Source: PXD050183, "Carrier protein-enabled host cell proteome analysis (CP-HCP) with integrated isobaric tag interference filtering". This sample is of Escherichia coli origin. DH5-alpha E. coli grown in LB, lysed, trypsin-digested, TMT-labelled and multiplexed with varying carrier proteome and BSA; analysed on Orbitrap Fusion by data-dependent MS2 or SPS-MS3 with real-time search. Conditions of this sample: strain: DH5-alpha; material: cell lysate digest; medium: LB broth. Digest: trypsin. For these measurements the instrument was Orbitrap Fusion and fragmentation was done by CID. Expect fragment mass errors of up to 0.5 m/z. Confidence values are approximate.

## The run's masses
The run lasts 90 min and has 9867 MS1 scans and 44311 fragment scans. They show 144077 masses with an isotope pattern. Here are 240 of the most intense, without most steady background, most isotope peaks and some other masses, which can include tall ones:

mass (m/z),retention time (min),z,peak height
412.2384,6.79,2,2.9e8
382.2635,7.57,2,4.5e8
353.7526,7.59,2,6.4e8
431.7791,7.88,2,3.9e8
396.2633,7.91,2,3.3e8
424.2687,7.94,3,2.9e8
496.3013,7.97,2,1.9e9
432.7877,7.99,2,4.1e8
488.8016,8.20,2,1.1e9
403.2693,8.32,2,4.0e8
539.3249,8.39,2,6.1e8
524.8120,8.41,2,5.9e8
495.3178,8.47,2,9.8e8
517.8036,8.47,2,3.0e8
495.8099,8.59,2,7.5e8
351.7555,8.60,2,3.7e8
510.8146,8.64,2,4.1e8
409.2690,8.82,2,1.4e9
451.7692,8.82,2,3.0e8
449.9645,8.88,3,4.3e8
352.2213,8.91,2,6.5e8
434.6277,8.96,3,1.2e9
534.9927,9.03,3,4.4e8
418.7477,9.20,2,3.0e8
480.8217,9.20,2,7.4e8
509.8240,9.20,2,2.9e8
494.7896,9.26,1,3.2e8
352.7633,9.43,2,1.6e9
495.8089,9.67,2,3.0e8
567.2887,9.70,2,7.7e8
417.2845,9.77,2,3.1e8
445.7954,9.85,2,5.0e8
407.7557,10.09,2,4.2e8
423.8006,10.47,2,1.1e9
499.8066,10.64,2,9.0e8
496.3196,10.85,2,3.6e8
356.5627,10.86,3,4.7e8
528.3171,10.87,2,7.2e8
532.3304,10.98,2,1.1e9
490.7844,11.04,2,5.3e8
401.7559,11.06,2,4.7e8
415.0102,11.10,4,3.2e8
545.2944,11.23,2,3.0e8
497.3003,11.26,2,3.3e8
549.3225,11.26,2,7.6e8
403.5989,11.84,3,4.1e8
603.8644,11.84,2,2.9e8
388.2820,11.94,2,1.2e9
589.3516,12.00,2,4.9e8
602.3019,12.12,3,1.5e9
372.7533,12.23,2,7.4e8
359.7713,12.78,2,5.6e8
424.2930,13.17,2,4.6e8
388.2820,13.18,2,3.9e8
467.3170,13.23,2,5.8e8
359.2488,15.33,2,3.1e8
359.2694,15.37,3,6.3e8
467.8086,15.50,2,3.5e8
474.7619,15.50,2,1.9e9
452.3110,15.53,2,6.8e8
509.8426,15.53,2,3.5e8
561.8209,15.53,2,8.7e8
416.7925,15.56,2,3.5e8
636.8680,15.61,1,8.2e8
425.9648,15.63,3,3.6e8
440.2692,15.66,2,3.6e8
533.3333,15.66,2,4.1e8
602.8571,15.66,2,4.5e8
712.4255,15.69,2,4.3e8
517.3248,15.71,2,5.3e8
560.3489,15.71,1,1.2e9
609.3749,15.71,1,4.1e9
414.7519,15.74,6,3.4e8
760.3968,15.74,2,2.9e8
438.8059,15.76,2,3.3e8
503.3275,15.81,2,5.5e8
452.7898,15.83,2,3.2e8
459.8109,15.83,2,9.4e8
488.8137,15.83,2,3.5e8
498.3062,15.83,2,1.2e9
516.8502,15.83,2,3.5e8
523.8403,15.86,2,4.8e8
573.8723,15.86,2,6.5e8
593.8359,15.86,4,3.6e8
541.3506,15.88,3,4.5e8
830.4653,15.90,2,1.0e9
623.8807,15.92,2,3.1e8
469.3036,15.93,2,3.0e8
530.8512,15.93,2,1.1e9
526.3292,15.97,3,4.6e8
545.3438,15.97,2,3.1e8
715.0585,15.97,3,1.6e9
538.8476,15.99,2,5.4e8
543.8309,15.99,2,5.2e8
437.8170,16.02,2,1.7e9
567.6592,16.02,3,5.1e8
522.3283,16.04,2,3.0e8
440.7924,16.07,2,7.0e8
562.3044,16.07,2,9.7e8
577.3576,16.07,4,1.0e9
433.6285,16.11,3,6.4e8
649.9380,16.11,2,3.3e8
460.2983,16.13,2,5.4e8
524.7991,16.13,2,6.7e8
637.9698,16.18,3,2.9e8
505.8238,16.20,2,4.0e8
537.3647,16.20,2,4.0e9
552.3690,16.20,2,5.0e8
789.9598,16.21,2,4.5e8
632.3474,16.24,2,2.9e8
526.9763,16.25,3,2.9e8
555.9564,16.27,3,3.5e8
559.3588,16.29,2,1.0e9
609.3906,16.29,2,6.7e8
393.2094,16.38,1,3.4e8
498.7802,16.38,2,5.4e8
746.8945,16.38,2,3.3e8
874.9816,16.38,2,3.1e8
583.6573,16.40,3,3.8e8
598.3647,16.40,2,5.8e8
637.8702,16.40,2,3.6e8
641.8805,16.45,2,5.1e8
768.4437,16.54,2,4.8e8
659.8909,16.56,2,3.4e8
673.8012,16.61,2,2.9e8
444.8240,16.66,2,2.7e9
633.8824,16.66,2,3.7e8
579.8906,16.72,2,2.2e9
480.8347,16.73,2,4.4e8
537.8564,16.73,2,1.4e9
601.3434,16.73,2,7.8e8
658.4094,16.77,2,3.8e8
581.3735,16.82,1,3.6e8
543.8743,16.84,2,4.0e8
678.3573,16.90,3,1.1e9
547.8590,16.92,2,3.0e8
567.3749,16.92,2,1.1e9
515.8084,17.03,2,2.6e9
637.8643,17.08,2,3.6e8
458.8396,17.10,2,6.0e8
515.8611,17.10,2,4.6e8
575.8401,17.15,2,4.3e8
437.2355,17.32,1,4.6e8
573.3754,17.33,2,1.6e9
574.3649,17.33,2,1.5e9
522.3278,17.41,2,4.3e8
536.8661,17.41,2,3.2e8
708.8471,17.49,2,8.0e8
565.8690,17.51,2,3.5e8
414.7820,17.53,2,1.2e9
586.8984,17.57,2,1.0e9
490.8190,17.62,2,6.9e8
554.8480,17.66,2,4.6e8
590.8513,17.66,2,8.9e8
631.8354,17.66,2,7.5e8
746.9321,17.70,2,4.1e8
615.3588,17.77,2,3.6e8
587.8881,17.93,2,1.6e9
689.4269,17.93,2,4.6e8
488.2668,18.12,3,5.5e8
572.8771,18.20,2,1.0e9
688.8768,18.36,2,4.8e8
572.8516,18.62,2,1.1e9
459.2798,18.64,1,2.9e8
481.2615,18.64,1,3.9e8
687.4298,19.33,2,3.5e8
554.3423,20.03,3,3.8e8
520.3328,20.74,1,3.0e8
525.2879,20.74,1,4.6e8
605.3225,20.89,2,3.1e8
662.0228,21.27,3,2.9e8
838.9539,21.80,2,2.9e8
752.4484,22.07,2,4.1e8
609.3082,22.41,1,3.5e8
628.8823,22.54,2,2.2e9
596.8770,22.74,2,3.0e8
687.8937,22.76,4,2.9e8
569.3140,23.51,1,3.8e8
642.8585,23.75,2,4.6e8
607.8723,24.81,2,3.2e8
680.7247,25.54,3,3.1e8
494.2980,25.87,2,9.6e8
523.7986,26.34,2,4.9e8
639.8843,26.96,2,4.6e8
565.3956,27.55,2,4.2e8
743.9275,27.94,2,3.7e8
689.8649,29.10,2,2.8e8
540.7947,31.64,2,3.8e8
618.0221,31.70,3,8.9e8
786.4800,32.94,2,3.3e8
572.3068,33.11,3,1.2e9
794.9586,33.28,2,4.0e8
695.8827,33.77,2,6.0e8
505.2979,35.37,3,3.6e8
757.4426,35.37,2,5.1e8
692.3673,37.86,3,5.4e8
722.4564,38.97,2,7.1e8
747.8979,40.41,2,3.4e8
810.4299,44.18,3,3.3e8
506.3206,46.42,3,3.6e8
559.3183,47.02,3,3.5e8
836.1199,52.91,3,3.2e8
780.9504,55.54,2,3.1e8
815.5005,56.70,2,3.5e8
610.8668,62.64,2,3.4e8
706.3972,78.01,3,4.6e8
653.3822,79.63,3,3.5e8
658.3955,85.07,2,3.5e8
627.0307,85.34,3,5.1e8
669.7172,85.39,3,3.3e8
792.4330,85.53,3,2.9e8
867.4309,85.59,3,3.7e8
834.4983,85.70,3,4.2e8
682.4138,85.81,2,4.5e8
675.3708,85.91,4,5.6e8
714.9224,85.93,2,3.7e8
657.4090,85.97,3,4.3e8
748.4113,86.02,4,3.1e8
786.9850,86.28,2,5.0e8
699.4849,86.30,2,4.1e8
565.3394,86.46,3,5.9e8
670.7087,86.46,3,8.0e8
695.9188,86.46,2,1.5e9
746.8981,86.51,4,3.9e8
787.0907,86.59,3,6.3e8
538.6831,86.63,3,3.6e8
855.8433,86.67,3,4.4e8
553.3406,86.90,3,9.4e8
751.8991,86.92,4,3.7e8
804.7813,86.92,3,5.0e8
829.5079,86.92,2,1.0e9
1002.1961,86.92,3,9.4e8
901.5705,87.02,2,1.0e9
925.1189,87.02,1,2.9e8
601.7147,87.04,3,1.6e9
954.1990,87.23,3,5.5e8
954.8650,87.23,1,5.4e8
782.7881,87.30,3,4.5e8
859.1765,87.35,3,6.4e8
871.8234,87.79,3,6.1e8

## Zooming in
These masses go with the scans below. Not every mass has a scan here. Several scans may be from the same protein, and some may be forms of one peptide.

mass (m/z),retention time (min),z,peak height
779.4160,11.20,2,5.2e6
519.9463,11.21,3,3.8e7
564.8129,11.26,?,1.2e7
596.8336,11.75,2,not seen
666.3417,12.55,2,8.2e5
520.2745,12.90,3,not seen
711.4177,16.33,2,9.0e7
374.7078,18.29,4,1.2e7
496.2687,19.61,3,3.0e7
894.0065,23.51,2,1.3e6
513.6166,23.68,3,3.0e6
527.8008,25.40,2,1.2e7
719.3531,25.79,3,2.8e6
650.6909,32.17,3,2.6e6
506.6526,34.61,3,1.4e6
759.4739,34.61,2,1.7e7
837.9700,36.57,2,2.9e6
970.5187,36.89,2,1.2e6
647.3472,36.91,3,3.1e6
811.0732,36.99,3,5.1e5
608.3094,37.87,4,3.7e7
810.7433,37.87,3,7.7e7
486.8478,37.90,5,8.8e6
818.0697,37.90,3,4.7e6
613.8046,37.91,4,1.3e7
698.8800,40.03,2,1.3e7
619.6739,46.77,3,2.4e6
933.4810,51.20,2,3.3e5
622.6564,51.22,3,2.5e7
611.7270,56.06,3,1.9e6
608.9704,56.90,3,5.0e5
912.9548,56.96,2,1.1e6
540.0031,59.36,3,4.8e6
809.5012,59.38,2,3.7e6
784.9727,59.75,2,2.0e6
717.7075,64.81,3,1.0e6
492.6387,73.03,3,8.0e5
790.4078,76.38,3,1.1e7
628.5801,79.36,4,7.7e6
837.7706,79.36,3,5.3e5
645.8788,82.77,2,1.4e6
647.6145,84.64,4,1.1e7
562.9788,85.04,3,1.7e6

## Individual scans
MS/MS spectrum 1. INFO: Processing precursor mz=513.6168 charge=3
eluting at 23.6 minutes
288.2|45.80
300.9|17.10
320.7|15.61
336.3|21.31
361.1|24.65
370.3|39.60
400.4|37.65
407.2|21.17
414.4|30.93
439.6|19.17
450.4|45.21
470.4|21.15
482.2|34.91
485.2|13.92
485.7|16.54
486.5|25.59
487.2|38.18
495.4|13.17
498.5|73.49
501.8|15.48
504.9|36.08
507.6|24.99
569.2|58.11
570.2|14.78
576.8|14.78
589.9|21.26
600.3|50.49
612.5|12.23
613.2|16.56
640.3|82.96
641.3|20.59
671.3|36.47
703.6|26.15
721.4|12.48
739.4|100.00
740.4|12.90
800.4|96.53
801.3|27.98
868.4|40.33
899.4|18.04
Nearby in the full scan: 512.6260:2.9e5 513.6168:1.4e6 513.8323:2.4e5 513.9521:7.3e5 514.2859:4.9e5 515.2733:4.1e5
Peak identities:
361.1  y2
569.2  y4
640.3  y5
320.7  y5^2
739.4  y6
370.3  y6^2
868.4  y7
470.4  y8^2
487.2  b2
600.3  b3
671.3  b4
336.3  b4^2
800.4  b5
899.4  b6
450.4  b6^2
485.7  b7^2
589.9  b9^2
507.6  precursor-H2O^3
570.2  y4 isotope
641.3  y5 isotope
740.4  y6 isotope
801.3  b5 isotope
Peptide call: [+229.1629]-EQLAEVAAHWR
Reliability: very strong

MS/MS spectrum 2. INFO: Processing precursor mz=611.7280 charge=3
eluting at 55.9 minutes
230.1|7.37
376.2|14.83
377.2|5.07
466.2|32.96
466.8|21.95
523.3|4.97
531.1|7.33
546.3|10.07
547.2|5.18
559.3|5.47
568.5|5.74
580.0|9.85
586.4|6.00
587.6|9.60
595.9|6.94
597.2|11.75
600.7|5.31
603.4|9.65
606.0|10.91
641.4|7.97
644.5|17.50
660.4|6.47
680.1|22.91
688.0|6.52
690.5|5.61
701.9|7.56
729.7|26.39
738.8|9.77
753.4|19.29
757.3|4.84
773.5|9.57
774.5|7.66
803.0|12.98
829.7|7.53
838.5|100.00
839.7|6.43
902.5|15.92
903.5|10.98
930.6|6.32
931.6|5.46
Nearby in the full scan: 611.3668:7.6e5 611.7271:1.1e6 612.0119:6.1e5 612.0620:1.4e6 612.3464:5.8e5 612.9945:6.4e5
Peak identities:
376.2  y1
466.2  y4^2
531.1  y5^2
587.6  y6^2
753.4  y9^2
660.4  b4
773.5  b5
902.5  b6
729.7  b9^2
606.0  precursor-H2O^3
377.2  y1 isotope
903.5  b6 isotope
Peptide call: [+229.1629]-VMSLLEPTK[+229.1629]K[+229.1629]
Reliability: very strong

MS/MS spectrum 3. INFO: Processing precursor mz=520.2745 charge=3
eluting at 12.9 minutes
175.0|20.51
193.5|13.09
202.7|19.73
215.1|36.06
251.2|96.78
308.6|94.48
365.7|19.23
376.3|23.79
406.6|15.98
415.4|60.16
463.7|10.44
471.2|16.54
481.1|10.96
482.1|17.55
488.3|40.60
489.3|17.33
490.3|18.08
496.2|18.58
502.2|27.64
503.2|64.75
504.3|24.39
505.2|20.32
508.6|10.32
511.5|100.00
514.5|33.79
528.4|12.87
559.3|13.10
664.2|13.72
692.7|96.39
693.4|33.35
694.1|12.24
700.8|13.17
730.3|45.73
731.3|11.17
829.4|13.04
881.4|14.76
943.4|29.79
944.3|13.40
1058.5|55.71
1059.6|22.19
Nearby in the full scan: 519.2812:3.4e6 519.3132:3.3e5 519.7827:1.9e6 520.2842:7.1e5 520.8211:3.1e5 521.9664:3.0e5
Peak identities:
175.0  y1
730.3  y6
365.7  y6^2
943.4  y8
1058.5  y9
193.5  b1^2
251.2  b2^2
308.6  b3^2
829.4  b5
415.4  b5^2
528.4  b7^2
692.7  b10^2
406.6  b5-NH3^2 or b5-H2O^2
514.5  precursor-H2O^3
731.3  y6 isotope
944.3  y8 isotope
1059.6  y9 isotope
Peptide call: [+229.1629]-RN[+0.9840]DVNPEITDR
Reliability: very strong

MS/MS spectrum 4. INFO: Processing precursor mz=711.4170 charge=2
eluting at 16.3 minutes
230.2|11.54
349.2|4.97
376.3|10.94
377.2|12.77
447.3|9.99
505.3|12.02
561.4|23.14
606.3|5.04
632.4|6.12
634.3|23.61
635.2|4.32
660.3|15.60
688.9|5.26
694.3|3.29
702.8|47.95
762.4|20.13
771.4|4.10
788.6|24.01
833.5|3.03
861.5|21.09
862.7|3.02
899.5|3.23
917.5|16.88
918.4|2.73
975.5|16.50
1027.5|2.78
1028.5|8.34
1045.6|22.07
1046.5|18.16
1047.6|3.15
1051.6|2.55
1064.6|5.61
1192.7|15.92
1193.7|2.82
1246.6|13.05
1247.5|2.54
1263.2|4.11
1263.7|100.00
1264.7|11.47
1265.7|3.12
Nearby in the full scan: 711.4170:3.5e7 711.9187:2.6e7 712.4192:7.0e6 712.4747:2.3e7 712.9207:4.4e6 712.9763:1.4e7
Peak identities:
376.3  y1
447.3  y2
561.4  y3
660.3  y4
788.6  y5
917.5  y6
1045.6  y7
377.2  b1
505.3  b2
634.3  b3
762.4  b4
861.5  b5
975.5  b6
771.4  y5-NH3
899.5  y6-H2O
1027.5  y7-H2O
1028.5  b7-H2O
349.2  a1
606.3  a3
833.5  a5
702.8  precursor-H2O^2
635.2  b3 isotope
862.7  b5 isotope
918.4  y6 isotope
Peptide call: [+229.1629]-FQEQVNAK[+229.1629]
Reliability: very strong

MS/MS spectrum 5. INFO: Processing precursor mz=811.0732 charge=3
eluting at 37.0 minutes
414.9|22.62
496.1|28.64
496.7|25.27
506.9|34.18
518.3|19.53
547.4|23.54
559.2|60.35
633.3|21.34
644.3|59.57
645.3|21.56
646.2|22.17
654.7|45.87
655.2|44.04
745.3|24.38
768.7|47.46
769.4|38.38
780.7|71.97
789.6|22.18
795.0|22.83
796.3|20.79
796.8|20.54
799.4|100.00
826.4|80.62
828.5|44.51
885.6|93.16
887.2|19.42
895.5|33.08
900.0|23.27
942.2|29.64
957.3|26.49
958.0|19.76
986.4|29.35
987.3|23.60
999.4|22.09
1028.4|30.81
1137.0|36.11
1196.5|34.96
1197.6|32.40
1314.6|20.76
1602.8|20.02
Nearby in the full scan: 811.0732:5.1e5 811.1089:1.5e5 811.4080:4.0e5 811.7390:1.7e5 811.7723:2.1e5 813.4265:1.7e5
Peak identities:
518.3  y3
633.3  y4
780.7  y5
895.5  y6
942.2  y15^2
496.1  b6^2
654.7  b9^2
768.7  b11^2
826.4  b12^2
900.0  b13^2
957.3  b14^2
1028.4  b16^2
Peptide call: [+229.1629]-YRPETDMADLDN[+0.9840]FDAAK[+229.1629]
Reliability: very strong

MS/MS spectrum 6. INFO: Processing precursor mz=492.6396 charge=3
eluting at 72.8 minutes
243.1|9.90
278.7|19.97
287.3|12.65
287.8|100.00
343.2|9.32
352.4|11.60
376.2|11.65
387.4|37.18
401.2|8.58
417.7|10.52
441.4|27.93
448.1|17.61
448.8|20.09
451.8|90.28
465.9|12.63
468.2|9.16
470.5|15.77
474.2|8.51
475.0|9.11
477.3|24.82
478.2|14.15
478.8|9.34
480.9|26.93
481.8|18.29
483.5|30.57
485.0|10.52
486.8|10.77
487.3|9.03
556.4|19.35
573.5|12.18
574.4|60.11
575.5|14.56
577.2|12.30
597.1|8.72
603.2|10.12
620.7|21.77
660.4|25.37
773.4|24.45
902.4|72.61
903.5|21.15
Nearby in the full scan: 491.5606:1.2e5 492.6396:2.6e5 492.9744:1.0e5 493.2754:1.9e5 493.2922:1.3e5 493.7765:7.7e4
Relative to scan 2, the neutral mass is about 357.27 Da lighter. The peaks in common include that scan's b4, b5, b6 and y1. Shifted by that mass, divided by the ion's charge: scan 2's y4^2 to 287.8 (y3^2 here), y5^2 to 352.4 (y4^2 here).
Peak identities:
376.2  y1
477.3  y2
574.4  y3
287.8  y3^2
352.4  y4^2
660.4  b4
773.4  b5
387.4  b5^2
902.4  b6
451.8  b6^2
486.8  precursor-H2O^3
575.5  y3 isotope
903.5  b6 isotope
Peptide call: [+229.1629]-VMSLLEPTK[+229.1629]
Reliability: very strong

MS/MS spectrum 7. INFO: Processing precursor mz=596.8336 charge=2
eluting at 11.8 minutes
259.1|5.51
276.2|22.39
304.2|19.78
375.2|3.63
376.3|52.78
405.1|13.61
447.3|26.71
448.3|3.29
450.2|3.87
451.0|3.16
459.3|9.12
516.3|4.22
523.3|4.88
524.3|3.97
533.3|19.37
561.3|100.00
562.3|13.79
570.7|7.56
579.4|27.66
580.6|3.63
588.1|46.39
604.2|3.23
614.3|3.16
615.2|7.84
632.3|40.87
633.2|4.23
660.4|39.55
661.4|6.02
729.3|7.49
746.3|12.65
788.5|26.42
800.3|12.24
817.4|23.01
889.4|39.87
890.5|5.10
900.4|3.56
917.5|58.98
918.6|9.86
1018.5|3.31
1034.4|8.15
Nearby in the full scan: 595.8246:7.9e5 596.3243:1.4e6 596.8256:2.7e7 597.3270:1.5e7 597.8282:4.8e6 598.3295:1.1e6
Relative to scan 4, this peptide measures about 229.17 Da lighter. Shared peaks include that scan's y1, y2, y3, y4, y5 and y6. Shifted by that mass: scan 4's b2 to 276.2, b3 to 405.1, b4 to 533.3, b5 to 632.3, b6 to 746.3.
Peak identities:
376.3  y1
447.3  y2
561.3  y3
660.4  y4
788.5  y5
917.5  y6
459.3  y6^2
523.3  y7^2
276.2  b2
405.1  b3
533.3  b4
632.3  b5
746.3  b6
817.4  b7
900.4  y6-NH3
450.2  y6-H2O^2
259.1  b2-NH3
516.3  b4-NH3
614.3  b5-H2O
615.2  b5-NH3
729.3  b6-NH3
800.3  b7-NH3
604.2  a5
588.1  precursor-H2O^2
448.3  y2 isotope
562.3  y3 isotope
633.2  b5 isotope
661.4  y4 isotope
918.6  y6 isotope
Peptide call: FQEQVNAK[+229.1629]
Reliability: very strong

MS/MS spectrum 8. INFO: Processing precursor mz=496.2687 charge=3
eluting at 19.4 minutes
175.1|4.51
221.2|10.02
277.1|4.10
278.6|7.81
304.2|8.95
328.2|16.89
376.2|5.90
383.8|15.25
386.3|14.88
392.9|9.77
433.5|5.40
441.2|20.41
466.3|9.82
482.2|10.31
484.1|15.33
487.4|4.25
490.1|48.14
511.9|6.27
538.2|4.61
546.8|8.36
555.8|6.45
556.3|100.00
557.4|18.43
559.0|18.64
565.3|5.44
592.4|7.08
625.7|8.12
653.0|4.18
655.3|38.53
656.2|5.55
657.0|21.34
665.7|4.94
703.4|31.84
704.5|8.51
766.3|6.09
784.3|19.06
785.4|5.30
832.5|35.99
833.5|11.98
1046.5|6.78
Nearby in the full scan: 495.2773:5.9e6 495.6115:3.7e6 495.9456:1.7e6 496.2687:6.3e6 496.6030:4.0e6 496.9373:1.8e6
Peak identities:
175.1  y1
304.2  y2
441.2  y3
221.2  y3^2
655.3  y5
328.2  y5^2
784.3  y6
392.9  y6^2
386.3  b2
703.4  b5
832.5  b6
1046.5  b8
657.0  b10^2
538.2  y4-H2O
766.3  y6-H2O
383.8  y6-H2O^2
466.3  y7^2 or b7^2
556.3  b4 or y4
490.1  precursor-H2O^3
656.2  y5 isotope
704.5  b5 isotope
785.4  y6 isotope
833.5  b6 isotope
Peptide call: [+229.1629]-GVLGFEVDHER
Reliability: very strong

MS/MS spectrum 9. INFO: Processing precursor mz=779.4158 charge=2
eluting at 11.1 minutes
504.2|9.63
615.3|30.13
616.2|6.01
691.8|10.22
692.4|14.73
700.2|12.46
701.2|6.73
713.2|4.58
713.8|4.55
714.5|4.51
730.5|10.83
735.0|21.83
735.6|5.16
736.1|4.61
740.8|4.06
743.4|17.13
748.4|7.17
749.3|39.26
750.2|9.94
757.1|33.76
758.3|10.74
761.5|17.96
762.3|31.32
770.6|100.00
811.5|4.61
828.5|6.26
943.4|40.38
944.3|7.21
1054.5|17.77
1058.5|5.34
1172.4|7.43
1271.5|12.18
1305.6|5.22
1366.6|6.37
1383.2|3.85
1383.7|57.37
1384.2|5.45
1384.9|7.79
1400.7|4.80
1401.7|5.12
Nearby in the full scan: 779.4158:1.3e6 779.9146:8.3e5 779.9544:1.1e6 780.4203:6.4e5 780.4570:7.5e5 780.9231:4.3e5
Against scan 3, the neutral mass is about 0.98 Da lighter. Shared peaks include that scan's b10^2, y6, y8 and y9.
Peak identities:
504.2  y4
730.5  y6
943.4  y8
1058.5  y9
1172.4  y10
615.3  b3
714.5  b4
828.5  b5
1054.5  b7
1383.7  b10
692.4  b10^2
713.2  y6-NH3
811.5  b5-NH3
1366.6  b10-NH3
770.6  precursor-H2O^2
944.3  y8 isotope
Peptide call: [+229.1629]-RNDVNPEITDR
Reliability: very strong

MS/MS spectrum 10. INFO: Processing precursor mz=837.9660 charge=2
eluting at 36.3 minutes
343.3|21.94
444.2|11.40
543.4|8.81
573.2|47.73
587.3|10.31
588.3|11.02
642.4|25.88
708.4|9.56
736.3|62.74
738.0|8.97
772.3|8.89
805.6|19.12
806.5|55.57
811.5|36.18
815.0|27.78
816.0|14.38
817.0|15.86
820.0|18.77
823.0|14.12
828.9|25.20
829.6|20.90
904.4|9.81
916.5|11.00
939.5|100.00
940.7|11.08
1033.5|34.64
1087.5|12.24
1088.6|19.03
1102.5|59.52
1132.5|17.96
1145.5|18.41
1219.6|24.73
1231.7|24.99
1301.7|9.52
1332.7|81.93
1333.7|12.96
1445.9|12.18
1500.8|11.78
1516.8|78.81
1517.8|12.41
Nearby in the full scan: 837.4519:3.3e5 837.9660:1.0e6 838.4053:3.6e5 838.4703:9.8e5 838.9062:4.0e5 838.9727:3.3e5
Peak identities:
543.4  y5
642.4  y6
939.5  y9
1102.5  y10
1231.7  y11
1332.7  y12
343.3  b1
444.2  b2
573.2  b3
736.3  b4
904.4  b6
1033.5  b7
1132.5  b8
1219.6  b9
1500.8  b12
708.4  a4
828.9  precursor-H2O^2
940.7  y9 isotope
1333.7  y12 isotope
Peptide call: [+229.1629]-ITEYPAEVSPLAR
Reliability: very strong

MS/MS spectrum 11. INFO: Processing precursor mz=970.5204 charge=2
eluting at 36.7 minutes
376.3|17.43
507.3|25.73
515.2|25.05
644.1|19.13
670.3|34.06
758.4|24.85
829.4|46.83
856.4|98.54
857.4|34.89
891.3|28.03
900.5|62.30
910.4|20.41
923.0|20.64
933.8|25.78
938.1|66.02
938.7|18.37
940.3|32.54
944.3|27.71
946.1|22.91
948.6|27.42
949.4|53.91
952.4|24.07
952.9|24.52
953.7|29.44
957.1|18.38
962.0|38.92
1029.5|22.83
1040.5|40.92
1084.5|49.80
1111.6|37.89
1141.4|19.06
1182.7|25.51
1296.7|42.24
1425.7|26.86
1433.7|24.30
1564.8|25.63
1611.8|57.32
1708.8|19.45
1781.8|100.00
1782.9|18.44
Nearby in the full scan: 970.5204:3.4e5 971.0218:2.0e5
Peak identities:
376.3  y1
507.3  y2
670.3  y3
856.4  y5
1040.5  y7
1111.6  y8
1182.7  y9
1296.7  y10
1425.7  y11
1611.8  y13
515.2  b3
644.1  b4
758.4  b5
829.4  b6
900.5  b7
1084.5  b9
1433.7  b12
1564.8  b13
952.4  y6-NH3
962.0  precursor-H2O^2
857.4  y5 isotope
Peptide call: [+229.1629]-VGEENAAALGEYMK[+229.1629]
Reliability: very strong

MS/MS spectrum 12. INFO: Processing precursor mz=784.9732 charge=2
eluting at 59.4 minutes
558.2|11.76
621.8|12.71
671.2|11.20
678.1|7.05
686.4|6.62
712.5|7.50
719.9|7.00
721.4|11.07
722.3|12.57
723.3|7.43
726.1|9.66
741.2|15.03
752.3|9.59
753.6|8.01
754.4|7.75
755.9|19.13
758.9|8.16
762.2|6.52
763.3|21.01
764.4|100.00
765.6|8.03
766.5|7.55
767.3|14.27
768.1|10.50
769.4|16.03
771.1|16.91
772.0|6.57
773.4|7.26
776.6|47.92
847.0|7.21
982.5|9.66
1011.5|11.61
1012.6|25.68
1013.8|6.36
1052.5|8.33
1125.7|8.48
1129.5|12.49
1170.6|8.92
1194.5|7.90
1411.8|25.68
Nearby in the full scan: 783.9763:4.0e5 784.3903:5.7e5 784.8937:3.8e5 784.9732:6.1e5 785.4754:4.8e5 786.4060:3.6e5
Peak identities:
671.2  y6
754.4  b6
558.2  y5 or b4
1011.5  y10 or b9
Peptide call: [+229.1629]-GLGTPVGSLLVGNR
Reliability: strong

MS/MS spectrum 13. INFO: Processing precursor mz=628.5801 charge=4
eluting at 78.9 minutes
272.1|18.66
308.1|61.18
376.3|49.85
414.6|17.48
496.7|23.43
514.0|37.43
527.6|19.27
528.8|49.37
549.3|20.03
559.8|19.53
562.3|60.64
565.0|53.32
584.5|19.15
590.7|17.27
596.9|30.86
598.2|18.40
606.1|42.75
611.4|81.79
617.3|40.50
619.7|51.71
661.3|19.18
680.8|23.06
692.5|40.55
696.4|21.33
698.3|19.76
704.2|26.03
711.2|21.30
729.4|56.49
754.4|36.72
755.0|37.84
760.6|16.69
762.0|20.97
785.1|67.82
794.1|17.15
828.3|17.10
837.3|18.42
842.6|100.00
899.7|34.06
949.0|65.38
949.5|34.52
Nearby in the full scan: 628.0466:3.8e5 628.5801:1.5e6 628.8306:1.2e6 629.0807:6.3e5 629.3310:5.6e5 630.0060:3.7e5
Peak identities:
549.3  y5
696.4  y6
565.0  y9^2
729.4  y12^2
794.1  y13^2
842.6  y14^2
562.3  y14^3
899.7  y15^2
949.0  y16^2
308.1  b3^2
828.3  b5
414.6  b5^2
584.5  b8^2
692.5  b10^2
514.0  b11^3
606.1  b13^3
704.2  b15^3
272.1  y3-NH3
598.2  b3-NH3
Peptide call: [+229.1629]-RNDVNPEITDRFEFFIGGR
Reliability: very strong

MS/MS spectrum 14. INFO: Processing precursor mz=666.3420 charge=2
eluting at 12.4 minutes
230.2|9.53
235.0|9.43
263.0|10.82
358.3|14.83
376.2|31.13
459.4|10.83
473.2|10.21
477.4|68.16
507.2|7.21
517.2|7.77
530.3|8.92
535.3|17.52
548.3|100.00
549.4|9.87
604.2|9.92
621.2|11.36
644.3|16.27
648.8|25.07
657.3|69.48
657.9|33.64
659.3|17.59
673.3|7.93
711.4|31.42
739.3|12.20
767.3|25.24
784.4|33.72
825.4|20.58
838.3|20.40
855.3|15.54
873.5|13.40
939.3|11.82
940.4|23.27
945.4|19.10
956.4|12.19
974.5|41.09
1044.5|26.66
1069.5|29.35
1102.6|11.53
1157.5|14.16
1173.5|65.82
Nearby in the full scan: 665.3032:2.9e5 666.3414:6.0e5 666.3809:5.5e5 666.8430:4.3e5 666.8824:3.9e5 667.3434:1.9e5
Peak identities:
376.2  y1
477.4  y2
548.3  y3
711.4  y4
825.4  y5
940.4  y6
1069.5  y7
535.3  y7^2
263.0  b2
507.2  b4
621.2  b5
784.4  b6
855.3  b7
956.4  b8
358.3  y1-H2O
530.3  y3-H2O
604.2  b5-NH3
767.3  b6-NH3
838.3  b7-NH3
939.3  b8-NH3
235.0  a2
657.3  precursor-H2O^2
549.4  y3 isotope
Peptide call: YVEDNYATK[+229.1629]
Reliability: very strong

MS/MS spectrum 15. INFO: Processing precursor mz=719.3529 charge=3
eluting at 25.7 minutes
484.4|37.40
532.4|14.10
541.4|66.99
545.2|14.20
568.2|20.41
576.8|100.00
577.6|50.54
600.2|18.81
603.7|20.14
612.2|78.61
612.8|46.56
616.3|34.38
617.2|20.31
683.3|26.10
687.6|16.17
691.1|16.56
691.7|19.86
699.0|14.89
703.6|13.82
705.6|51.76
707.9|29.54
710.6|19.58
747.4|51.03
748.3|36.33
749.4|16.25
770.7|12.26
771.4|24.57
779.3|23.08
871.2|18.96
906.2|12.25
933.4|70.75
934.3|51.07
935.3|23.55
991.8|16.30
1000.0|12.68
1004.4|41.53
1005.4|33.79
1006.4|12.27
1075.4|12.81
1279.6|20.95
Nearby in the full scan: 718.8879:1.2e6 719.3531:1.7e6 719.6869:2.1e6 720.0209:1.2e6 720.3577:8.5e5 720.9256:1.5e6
Peak identities:
545.2  y4
616.3  y5
747.4  y6
933.4  y7
1004.4  y8
1075.4  y9
779.3  y13^2
600.2  b3
484.4  b6^2
541.4  b7^2
576.8  b8^2
612.2  b9^2
705.6  b10^2
871.2  b13^2
991.8  b15^2
934.3  y7 isotope
1005.4  y8 isotope
Peptide call: [+229.1629]-LQEDHDNAAWMAEQLR
Reliability: very strong

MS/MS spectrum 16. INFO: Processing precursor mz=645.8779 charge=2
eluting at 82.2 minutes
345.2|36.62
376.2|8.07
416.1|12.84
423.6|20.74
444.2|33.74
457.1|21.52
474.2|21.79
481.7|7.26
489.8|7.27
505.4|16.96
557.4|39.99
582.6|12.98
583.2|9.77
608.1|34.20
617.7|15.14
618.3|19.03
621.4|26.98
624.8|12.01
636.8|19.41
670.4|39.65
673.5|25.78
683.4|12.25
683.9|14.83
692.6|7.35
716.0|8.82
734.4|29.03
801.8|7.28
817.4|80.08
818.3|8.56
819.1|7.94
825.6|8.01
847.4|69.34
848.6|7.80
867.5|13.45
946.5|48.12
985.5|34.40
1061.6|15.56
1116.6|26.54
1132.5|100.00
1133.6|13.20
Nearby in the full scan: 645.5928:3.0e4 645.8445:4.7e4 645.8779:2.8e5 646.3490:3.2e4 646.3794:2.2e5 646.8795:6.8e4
Peak identities:
474.2  y4
621.4  y5
734.4  y6
847.4  y7
946.5  y8
345.2  b1
444.2  b2
557.4  b3
670.4  b4
817.4  b5
985.5  b7
1116.6  b8
457.1  y4-NH3
416.1  a2
636.8  precursor-H2O^2
818.3  b5 isotope
848.6  y7 isotope
Peptide call: [+229.1629]-DVILFPAMR
Reliability: very strong

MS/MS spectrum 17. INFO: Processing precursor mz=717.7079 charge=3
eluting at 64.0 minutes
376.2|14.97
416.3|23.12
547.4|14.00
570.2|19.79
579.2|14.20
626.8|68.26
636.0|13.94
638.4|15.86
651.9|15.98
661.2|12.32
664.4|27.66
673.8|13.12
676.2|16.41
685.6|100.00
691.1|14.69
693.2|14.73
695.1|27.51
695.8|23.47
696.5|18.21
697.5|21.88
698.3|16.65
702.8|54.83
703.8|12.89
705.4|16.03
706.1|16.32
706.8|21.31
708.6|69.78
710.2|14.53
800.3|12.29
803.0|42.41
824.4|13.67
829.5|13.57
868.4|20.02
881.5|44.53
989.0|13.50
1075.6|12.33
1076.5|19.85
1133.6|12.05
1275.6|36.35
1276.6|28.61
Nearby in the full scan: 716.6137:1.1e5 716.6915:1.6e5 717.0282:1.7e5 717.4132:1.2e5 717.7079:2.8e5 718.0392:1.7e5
Peak identities:
416.3  y4
547.4  y5
710.2  y6
824.4  y7
881.5  y8
579.2  b10^2
636.0  b11^2
664.4  b12^2
803.0  b14^2
868.4  b15^2
989.0  b18^2
626.8  b11-H2O^2
Peptide call: [+229.1629]-SGAQPSGELTIGNYMGALR
Reliability: strong

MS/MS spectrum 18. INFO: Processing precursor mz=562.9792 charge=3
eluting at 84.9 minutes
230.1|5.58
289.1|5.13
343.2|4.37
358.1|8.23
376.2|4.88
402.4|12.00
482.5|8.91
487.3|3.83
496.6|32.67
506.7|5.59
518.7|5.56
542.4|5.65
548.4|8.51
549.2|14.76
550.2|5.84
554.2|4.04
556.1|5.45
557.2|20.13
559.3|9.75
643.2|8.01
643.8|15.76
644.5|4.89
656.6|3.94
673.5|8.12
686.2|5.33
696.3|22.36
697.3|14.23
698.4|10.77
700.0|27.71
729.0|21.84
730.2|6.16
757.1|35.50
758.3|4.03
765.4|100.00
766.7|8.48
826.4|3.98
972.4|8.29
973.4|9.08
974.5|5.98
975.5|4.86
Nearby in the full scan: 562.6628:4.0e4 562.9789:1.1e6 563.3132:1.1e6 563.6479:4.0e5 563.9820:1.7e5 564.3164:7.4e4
Peak identities:
289.1  y3
402.4  y4
549.2  y5
696.3  y6
972.4  y8
343.2  b1
559.3  b3
358.1  b4^2
496.6  b6^2
643.8  b8^2
700.0  b9^2
757.1  b11^2
973.4  b6-H2O
557.2  precursor-H2O^3
550.2  y5 isotope
Peptide call: [+229.1629]-ITDRFEFFIGGR
Reliability: very strong

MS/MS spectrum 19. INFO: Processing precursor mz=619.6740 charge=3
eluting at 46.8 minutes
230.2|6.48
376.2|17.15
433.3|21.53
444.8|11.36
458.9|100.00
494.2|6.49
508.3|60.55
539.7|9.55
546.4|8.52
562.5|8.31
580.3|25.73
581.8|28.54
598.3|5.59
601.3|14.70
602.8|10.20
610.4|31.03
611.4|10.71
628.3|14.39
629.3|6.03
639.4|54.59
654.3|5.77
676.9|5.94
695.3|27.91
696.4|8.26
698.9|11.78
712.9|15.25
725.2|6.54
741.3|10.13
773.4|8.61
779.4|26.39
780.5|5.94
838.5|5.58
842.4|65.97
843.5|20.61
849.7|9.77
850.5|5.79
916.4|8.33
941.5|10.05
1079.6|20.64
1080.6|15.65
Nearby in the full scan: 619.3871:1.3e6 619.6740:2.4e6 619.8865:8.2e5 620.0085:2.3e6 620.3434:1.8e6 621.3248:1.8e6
Peak identities:
376.2  y1
433.3  y2
580.3  y3
695.3  y4
842.4  y5
941.5  y6
539.7  y7^2
779.4  b5
916.4  b6
458.9  b6^2
508.3  b7^2
581.8  b8^2
639.4  b9^2
712.9  b10^2
741.3  b11^2
696.4  y4 isotope
780.5  b5 isotope
843.5  y5 isotope
Peptide call: [+229.1629]-VTYGEHVFDFGK[+229.1629]
Reliability: very strong

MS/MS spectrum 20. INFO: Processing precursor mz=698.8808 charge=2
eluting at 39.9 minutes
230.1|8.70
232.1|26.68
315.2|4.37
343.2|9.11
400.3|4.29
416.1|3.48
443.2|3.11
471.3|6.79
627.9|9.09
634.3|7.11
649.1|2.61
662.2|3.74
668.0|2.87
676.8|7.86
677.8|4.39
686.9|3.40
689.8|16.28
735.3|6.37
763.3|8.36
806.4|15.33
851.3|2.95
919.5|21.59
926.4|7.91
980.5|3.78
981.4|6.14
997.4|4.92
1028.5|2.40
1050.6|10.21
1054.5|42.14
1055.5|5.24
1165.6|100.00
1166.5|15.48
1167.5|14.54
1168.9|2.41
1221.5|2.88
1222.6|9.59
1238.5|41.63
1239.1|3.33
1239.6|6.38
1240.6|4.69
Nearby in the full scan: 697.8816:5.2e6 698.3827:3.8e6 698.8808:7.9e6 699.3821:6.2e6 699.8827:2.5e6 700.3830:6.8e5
Peak identities:
232.1  y2
662.2  y6
763.3  y7
926.4  y8
997.4  y9
1054.5  y10
343.2  b1
400.3  b2
471.3  b3
634.3  b4
735.3  b5
806.4  b6
919.5  b7
1050.6  b8
1165.6  b9
1222.6  b10
980.5  y9-NH3
315.2  a1
443.2  a3
689.8  precursor-H2O^2
1055.5  y10 isotope
1166.5  b9 isotope
Peptide call: [+229.1629]-IGAYTALMDGR
Reliability: very strong

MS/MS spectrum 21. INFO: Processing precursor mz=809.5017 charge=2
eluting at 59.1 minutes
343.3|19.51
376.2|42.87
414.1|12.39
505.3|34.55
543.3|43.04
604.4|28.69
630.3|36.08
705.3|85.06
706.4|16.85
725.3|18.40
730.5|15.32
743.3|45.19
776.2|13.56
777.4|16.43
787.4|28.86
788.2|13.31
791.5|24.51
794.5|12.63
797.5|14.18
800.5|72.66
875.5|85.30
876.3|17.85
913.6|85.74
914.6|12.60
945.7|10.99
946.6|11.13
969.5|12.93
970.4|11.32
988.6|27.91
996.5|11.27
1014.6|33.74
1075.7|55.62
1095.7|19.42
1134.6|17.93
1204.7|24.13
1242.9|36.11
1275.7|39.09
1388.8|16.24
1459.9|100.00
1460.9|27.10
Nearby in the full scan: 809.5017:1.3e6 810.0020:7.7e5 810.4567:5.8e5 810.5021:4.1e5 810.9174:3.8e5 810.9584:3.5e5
Peak identities:
376.2  y1
505.3  y2
604.4  y3
705.3  y4
875.5  y6
988.6  y7
1075.7  y8
1204.7  y9
1275.7  y10
343.3  b1
414.1  b2
543.3  b3
630.3  b4
743.3  b5
913.6  b7
1014.6  b8
1242.9  b10
725.3  b5-H2O
996.5  b8-H2O
1095.7  b9-H2O
706.4  y4 isotope
914.6  b7 isotope
Peptide call: [+229.1629]-LAESIGITVEK[+229.1629]
Reliability: very strong

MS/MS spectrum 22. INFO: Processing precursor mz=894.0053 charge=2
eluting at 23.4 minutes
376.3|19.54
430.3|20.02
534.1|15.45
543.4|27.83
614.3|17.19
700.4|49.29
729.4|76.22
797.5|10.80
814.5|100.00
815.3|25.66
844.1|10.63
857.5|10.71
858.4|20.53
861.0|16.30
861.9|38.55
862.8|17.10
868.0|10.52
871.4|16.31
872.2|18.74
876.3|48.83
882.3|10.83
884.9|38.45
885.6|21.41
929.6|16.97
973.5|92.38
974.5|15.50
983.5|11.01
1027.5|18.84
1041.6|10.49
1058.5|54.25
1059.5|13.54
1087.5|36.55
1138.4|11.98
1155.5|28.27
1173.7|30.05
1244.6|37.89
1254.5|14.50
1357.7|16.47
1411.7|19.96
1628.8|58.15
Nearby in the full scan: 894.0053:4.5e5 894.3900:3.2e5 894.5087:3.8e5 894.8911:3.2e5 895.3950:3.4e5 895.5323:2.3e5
Peak identities:
376.3  y1
700.4  y4
814.5  y5
929.6  y6
1058.5  y7
1173.7  y8
1244.6  y9
1357.7  y10
430.3  b2
543.4  b3
614.3  b4
729.4  b5
858.4  b6
973.5  b7
1087.5  b8
1411.7  b11
797.5  y5-NH3
1041.6  y7-NH3
884.9  precursor-H2O^2
974.5  b7 isotope
1059.5  y7 isotope
Peptide call: [+229.1629]-SLIADEDNPNLK[+229.1629]
Reliability: very strong

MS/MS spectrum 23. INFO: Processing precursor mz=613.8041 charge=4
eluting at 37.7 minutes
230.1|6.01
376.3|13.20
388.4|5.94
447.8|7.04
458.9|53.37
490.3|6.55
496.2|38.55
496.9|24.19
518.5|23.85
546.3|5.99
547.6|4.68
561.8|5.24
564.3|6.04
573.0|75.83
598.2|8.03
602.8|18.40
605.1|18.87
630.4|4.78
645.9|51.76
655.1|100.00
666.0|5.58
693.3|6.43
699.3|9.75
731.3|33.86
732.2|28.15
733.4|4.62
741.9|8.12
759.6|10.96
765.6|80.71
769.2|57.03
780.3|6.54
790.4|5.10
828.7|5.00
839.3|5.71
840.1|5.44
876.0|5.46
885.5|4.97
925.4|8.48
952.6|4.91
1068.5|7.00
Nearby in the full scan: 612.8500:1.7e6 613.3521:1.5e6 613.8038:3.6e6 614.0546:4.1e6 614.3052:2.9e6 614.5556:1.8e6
Relative to scan 5, this peptide measures about 20.99 Da heavier. The peaks in common include scan 5's b6^2, b9^2 and y3. Shifted by that mass, divided by the ion's charge: that scan's y15^2 to 952.6.
Peak identities:
376.3  y1
518.5  y3
447.8  y6^2
573.0  y8^2
630.4  y9^2
666.0  y10^2
731.3  y11^2
839.3  y13^2
952.6  y15^2
388.4  b4^2
496.2  b6^2
561.8  b7^2
655.1  b9^2
645.9  b9-H2O^2
Peptide call: [+229.1629]-YRPETDMADLDNFDAAK[+229.1629], carrying a sodium ion in place of a proton (+21.982 Da) at an undetermined site
Reliability: strong

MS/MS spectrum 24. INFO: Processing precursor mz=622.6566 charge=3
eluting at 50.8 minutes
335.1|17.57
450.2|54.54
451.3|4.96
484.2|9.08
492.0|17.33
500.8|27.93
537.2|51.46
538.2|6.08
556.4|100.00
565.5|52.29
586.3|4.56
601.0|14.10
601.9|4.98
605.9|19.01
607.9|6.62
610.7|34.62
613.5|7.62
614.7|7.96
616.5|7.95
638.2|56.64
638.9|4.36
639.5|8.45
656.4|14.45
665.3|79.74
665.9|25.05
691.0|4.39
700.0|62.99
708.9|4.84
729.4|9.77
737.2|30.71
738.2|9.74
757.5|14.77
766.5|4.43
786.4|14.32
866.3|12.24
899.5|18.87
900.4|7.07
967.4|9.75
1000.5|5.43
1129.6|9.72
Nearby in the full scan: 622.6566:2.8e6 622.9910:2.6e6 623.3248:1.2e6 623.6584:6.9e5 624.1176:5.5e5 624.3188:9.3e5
Peak identities:
335.1  y2
537.2  y4
638.2  y5
737.2  y6
866.3  y7
967.4  y8
484.2  y8^2
616.5  b4
729.4  b5
786.4  b6
899.5  b7
1000.5  b8
500.8  b8^2
1129.6  b9
565.5  b9^2
614.7  b10^2
665.3  b11^2
708.9  b12^2
766.5  b13^2
492.0  b8-H2O^2
556.4  b9-H2O^2
605.9  b10-H2O^2
656.4  b11-H2O^2
700.0  b12-H2O^2
757.5  b13-H2O^2
450.2  b7^2 or y3
538.2  y4 isotope
738.2  y6 isotope
900.4  b7 isotope
Peptide call: [+229.1629]-ESGLLGLTEVTSDC[+57.0215]R
Reliability: very strong

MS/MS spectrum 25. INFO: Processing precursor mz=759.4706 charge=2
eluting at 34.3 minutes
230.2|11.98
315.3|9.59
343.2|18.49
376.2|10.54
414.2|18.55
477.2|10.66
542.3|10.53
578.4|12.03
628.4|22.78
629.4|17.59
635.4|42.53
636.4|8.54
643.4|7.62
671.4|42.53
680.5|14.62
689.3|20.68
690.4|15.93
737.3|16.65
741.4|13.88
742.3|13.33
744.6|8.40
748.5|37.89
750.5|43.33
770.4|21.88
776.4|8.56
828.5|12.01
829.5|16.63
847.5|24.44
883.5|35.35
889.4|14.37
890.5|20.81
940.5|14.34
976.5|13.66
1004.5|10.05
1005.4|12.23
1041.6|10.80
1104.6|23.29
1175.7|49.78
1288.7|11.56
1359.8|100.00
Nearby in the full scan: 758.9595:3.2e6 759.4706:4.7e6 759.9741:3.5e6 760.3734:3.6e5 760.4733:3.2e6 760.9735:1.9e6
Peak identities:
376.2  y1
477.2  y2
578.4  y3
635.4  y4
748.5  y5
847.5  y6
976.5  y7
1104.6  y8
1175.7  y9
343.2  b1
414.2  b2
542.3  b3
671.4  b4
770.4  b5
883.5  b6
940.5  b7
1041.6  b8
829.5  y6-H2O
315.3  a1
643.4  a4
750.5  precursor-H2O^2
636.4  y4 isotope
Peptide call: [+229.1629]-LAQEVLGTTK[+229.1629]
Reliability: very strong

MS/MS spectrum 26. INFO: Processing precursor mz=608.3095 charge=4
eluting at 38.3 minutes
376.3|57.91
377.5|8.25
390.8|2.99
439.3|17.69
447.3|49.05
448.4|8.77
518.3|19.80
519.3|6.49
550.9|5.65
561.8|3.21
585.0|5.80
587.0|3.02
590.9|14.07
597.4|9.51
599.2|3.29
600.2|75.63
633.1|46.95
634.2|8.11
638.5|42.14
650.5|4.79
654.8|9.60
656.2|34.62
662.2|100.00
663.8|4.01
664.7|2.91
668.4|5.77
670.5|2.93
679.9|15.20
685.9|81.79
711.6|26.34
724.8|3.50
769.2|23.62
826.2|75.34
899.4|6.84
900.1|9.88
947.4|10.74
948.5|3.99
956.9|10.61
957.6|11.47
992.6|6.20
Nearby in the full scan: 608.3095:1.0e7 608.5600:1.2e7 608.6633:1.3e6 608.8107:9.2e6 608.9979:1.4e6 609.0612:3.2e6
Against scan 5, the neutral mass is about 0.99 Da lighter. The peaks in common include that scan's b12^2, b14^2, y3 and y4.
Peak identities:
376.3  y1
447.3  y2
518.3  y3
633.1  y4
390.8  y5^2
597.4  b8^2
826.2  b12^2
899.4  b13^2
956.9  b14^2
654.8  y10^2 or b9^2
711.6  b10^2 or y11-H2O^2
769.2  b11^2 or y12-H2O^2
377.5  y1 isotope
448.4  y2 isotope
519.3  y3 isotope
634.2  y4 isotope
Peptide call: [+229.1629]-YRPETDMADLDNFDAAK[+229.1629]
Reliability: very strong

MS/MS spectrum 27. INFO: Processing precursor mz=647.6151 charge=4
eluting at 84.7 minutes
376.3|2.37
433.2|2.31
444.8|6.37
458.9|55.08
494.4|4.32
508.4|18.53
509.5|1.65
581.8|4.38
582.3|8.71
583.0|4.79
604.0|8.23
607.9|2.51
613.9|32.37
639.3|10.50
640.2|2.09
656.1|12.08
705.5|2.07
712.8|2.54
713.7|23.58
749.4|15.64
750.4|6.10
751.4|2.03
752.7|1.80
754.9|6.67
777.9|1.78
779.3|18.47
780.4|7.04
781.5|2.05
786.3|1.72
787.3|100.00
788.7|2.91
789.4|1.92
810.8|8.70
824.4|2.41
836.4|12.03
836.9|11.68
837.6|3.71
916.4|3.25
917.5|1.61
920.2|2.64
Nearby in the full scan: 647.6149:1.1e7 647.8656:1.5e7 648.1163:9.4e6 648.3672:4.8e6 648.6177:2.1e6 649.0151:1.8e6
Compared with scan 19, the neutral mass is about 730.43 Da heavier. The peaks in common include scan 19's b5, b6, b6^2, b7^2, b8^2, b9^2, b10^2 and y1.
Peak identities:
376.3  y1
749.4  y4
656.1  y7^2
713.7  y8^2
787.3  y9^2
836.4  y10^2
604.0  y11^3
779.3  b5
916.4  b6
458.9  b6^2
508.4  b7^2
581.8  b8^2
639.3  b9^2
712.8  b10^2
920.2  b12^2
613.9  b12^3
750.4  y4 isotope
780.4  b5 isotope
917.5  b6 isotope
Peptide call: [+229.1629]-VTYGEHVFDFGK[+229.1629]PFEK[+229.1629]
Reliability: very strong

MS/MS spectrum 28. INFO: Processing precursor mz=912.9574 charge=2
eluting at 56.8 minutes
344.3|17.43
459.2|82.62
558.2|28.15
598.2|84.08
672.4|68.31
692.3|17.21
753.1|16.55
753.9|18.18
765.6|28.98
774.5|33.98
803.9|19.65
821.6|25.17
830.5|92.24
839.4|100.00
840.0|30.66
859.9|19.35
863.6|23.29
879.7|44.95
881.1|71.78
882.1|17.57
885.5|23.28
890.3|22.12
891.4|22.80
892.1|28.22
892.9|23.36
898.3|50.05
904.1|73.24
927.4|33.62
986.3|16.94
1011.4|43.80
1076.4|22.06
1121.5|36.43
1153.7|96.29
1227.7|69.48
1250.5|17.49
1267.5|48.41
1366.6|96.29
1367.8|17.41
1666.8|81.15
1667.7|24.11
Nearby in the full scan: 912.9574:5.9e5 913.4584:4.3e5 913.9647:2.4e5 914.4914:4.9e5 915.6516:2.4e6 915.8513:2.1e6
Peak identities:
598.2  y4
927.4  y7
1267.5  y10
1366.6  y11
344.3  b1
459.2  b2
558.2  b3
672.4  b4
898.3  b6
1011.4  b7
1227.7  b9
692.3  b10^2
830.5  b12^2
1250.5  y10-NH3
904.1  precursor-H2O^2
1367.8  y11 isotope
Peptide call: [+229.1629]-NDVNPEITDRFEF
Reliability: very strong

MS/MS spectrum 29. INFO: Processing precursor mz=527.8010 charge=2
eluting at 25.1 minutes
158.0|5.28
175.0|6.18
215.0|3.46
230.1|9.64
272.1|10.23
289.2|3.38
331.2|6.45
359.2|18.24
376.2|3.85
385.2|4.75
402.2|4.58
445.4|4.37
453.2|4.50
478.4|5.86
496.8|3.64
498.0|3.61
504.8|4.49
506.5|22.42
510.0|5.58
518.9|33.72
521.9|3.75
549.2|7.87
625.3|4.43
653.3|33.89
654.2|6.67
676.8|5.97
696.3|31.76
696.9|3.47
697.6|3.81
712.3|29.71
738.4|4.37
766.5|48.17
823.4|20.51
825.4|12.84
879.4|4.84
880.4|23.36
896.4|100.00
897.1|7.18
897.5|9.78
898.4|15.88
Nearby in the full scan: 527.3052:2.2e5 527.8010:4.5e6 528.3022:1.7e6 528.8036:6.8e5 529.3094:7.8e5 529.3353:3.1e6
Relative to scan 18, the neutral mass is about 632.33 Da lighter. Shared peaks include scan 18's y3, y4, y5 and y6.
Peak identities:
175.0  y1
289.2  y3
402.2  y4
549.2  y5
696.3  y6
359.2  b1
653.3  b3
766.5  b4
823.4  b5
880.4  b6
158.0  y1-NH3
215.0  y2-NH3
272.1  y3-NH3
385.2  y4-NH3
331.2  a1
625.3  a3
738.4  a4
518.9  precursor-H2O^2
654.2  b3 isotope
Peptide call: [+229.1629]-EFFIGGR
Reliability: very strong

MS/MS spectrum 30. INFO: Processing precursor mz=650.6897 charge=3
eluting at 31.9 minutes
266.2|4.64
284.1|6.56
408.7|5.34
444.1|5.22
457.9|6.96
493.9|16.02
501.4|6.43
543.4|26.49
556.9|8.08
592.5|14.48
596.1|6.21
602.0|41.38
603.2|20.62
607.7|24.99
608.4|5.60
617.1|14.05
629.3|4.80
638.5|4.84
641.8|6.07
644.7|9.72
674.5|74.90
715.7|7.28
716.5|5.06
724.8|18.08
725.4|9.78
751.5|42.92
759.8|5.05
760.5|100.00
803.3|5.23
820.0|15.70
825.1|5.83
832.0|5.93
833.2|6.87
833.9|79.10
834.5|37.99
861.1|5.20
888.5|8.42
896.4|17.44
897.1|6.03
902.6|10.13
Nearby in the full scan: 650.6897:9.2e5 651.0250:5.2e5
Peak identities:
284.1  y2
603.2  y5
803.3  y12^2
408.7  b3^2
493.9  b5^2
543.4  b6^2
617.1  b7^2
724.8  b9^2
760.5  b10^2
833.9  b11^2
902.6  b12^2
602.0  b12^3
266.2  y2-H2O
751.5  b10-H2O^2
825.1  b11-H2O^2
674.5  b8^2 or a2
644.7  precursor-H2O^3
Peptide call: [+229.1629]-DK[+229.1629]NVAVFDTAFHQ
Reliability: very strong

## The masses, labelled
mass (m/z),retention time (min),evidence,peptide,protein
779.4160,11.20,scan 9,[+229.1629]-RNDVNPEITDR,lysU (or a close relative)
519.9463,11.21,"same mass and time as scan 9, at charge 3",[+229.1629]-RNDVNPEITDR,lysU (or a close relative)
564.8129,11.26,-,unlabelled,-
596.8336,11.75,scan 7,FQEQVNAK[+229.1629],lysU
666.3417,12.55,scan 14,YVEDNYATK[+229.1629],ackA
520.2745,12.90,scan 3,[+229.1629]-RN[+0.9840]DVNPEITDR,lysU (or a close relative)
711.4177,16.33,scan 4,[+229.1629]-FQEQVNAK[+229.1629],lysU
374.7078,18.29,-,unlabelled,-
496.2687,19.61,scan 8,[+229.1629]-GVLGFEVDHER,ackA
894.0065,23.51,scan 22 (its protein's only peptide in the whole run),[+229.1629]-SLIADEDNPNLK[+229.1629],erpA (rests on one peptide)
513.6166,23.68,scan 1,[+229.1629]-EQLAEVAAHWR,ltaE
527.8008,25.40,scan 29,[+229.1629]-EFFIGGR,lysU (or a close relative)
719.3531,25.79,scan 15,[+229.1629]-LQEDHDNAAWMAEQLR,ltaE
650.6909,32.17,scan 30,[+229.1629]-DK[+229.1629]NVAVFDTAFHQ,ackA
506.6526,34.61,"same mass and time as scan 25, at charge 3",[+229.1629]-LAQEVLGTTK[+229.1629],lysU
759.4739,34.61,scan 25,[+229.1629]-LAQEVLGTTK[+229.1629],lysU
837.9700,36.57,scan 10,[+229.1629]-ITEYPAEVSPLAR,lysU (or a close relative)
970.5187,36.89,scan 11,[+229.1629]-VGEENAAALGEYMK[+229.1629],ltaE
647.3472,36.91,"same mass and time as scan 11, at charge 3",[+229.1629]-VGEENAAALGEYMK[+229.1629],ltaE
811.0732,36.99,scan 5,[+229.1629]-YRPETDMADLDN[+0.9840]FDAAK[+229.1629],lysU
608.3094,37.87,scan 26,[+229.1629]-YRPETDMADLDNFDAAK[+229.1629],lysU
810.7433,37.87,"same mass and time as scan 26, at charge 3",[+229.1629]-YRPETDMADLDNFDAAK[+229.1629],lysU
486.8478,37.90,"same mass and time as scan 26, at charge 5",[+229.1629]-YRPETDMADLDNFDAAK[+229.1629],lysU
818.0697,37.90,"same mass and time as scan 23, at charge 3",[+229.1629]-YRPETDMADLDNFDAAK[+229.1629] + a sodium ion in place of a proton (+21.982 Da) (site open),lysU
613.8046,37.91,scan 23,"[+229.1629]-YRPETDMADLDNFDAAK[+229.1629], carrying a sodium ion in place of a proton (+21.982 Da) at an undetermined site",lysU
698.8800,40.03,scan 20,[+229.1629]-IGAYTALMDGR,ackA
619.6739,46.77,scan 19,[+229.1629]-VTYGEHVFDFGK[+229.1629],lysU
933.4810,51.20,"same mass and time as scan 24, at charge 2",[+229.1629]-ESGLLGLTEVTSDC[+57.0215]R,ackA
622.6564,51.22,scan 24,[+229.1629]-ESGLLGLTEVTSDC[+57.0215]R,ackA
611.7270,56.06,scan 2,[+229.1629]-VMSLLEPTK[+229.1629]K[+229.1629],trpS
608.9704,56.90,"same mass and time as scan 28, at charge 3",[+229.1629]-NDVNPEITDRFEF,lysU (or a close relative)
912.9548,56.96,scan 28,[+229.1629]-NDVNPEITDRFEF,lysU (or a close relative)
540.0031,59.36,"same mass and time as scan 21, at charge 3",[+229.1629]-LAESIGITVEK[+229.1629],lysU
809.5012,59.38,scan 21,[+229.1629]-LAESIGITVEK[+229.1629],lysU
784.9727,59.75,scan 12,[+229.1629]-GLGTPVGSLLVGNR,ltaE
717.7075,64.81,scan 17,[+229.1629]-SGAQPSGELTIGNYMGALR,trpS
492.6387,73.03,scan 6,[+229.1629]-VMSLLEPTK[+229.1629],trpS
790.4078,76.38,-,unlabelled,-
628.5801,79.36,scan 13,[+229.1629]-RNDVNPEITDRFEFFIGGR,lysU (or a close relative)
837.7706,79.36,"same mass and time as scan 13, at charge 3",[+229.1629]-RNDVNPEITDRFEFFIGGR,lysU (or a close relative)
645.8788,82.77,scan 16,[+229.1629]-DVILFPAMR,lysU (or a close relative)
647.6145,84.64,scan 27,[+229.1629]-VTYGEHVFDFGK[+229.1629]PFEK[+229.1629],lysU
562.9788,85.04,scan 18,[+229.1629]-ITDRFEFFIGGR,lysU (or a close relative)

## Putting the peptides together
- Scans 1, 11, 12 and 15: 4 peptides of Low specificity L-threonine aldolase (ltaE, P58319). These scans cover residues 198-211, 249-264, 282-295 and 318-328 of its 333 residues.
- Scans 2, 6 and 17: 3 peptides of Tryptophan--tRNA ligase (trpS, P67589). These scans cover residues 8-26 and 186-195 of its 334 residues.
- Scans 3, 4, 5, 7, 9, 10, 13, 16, 18, 19, 21, 23, 25, 26, 27, 28 and 29: 13 peptides of Lysine--tRNA ligase, heat inducible (lysU, P0A8N6). These scans cover residues 301-326, 336-352, 354-364, 390-421, 440-447 and 494-502 of its 505 residues. 7 of the peptides could also come from a close relative.
- Scans 8, 14, 20, 24 and 30: 5 peptides of Acetate kinase (ackA, P0A6A5). These scans cover residues 143-155, 273-296, 314-324 and 350-360 of its 400 residues.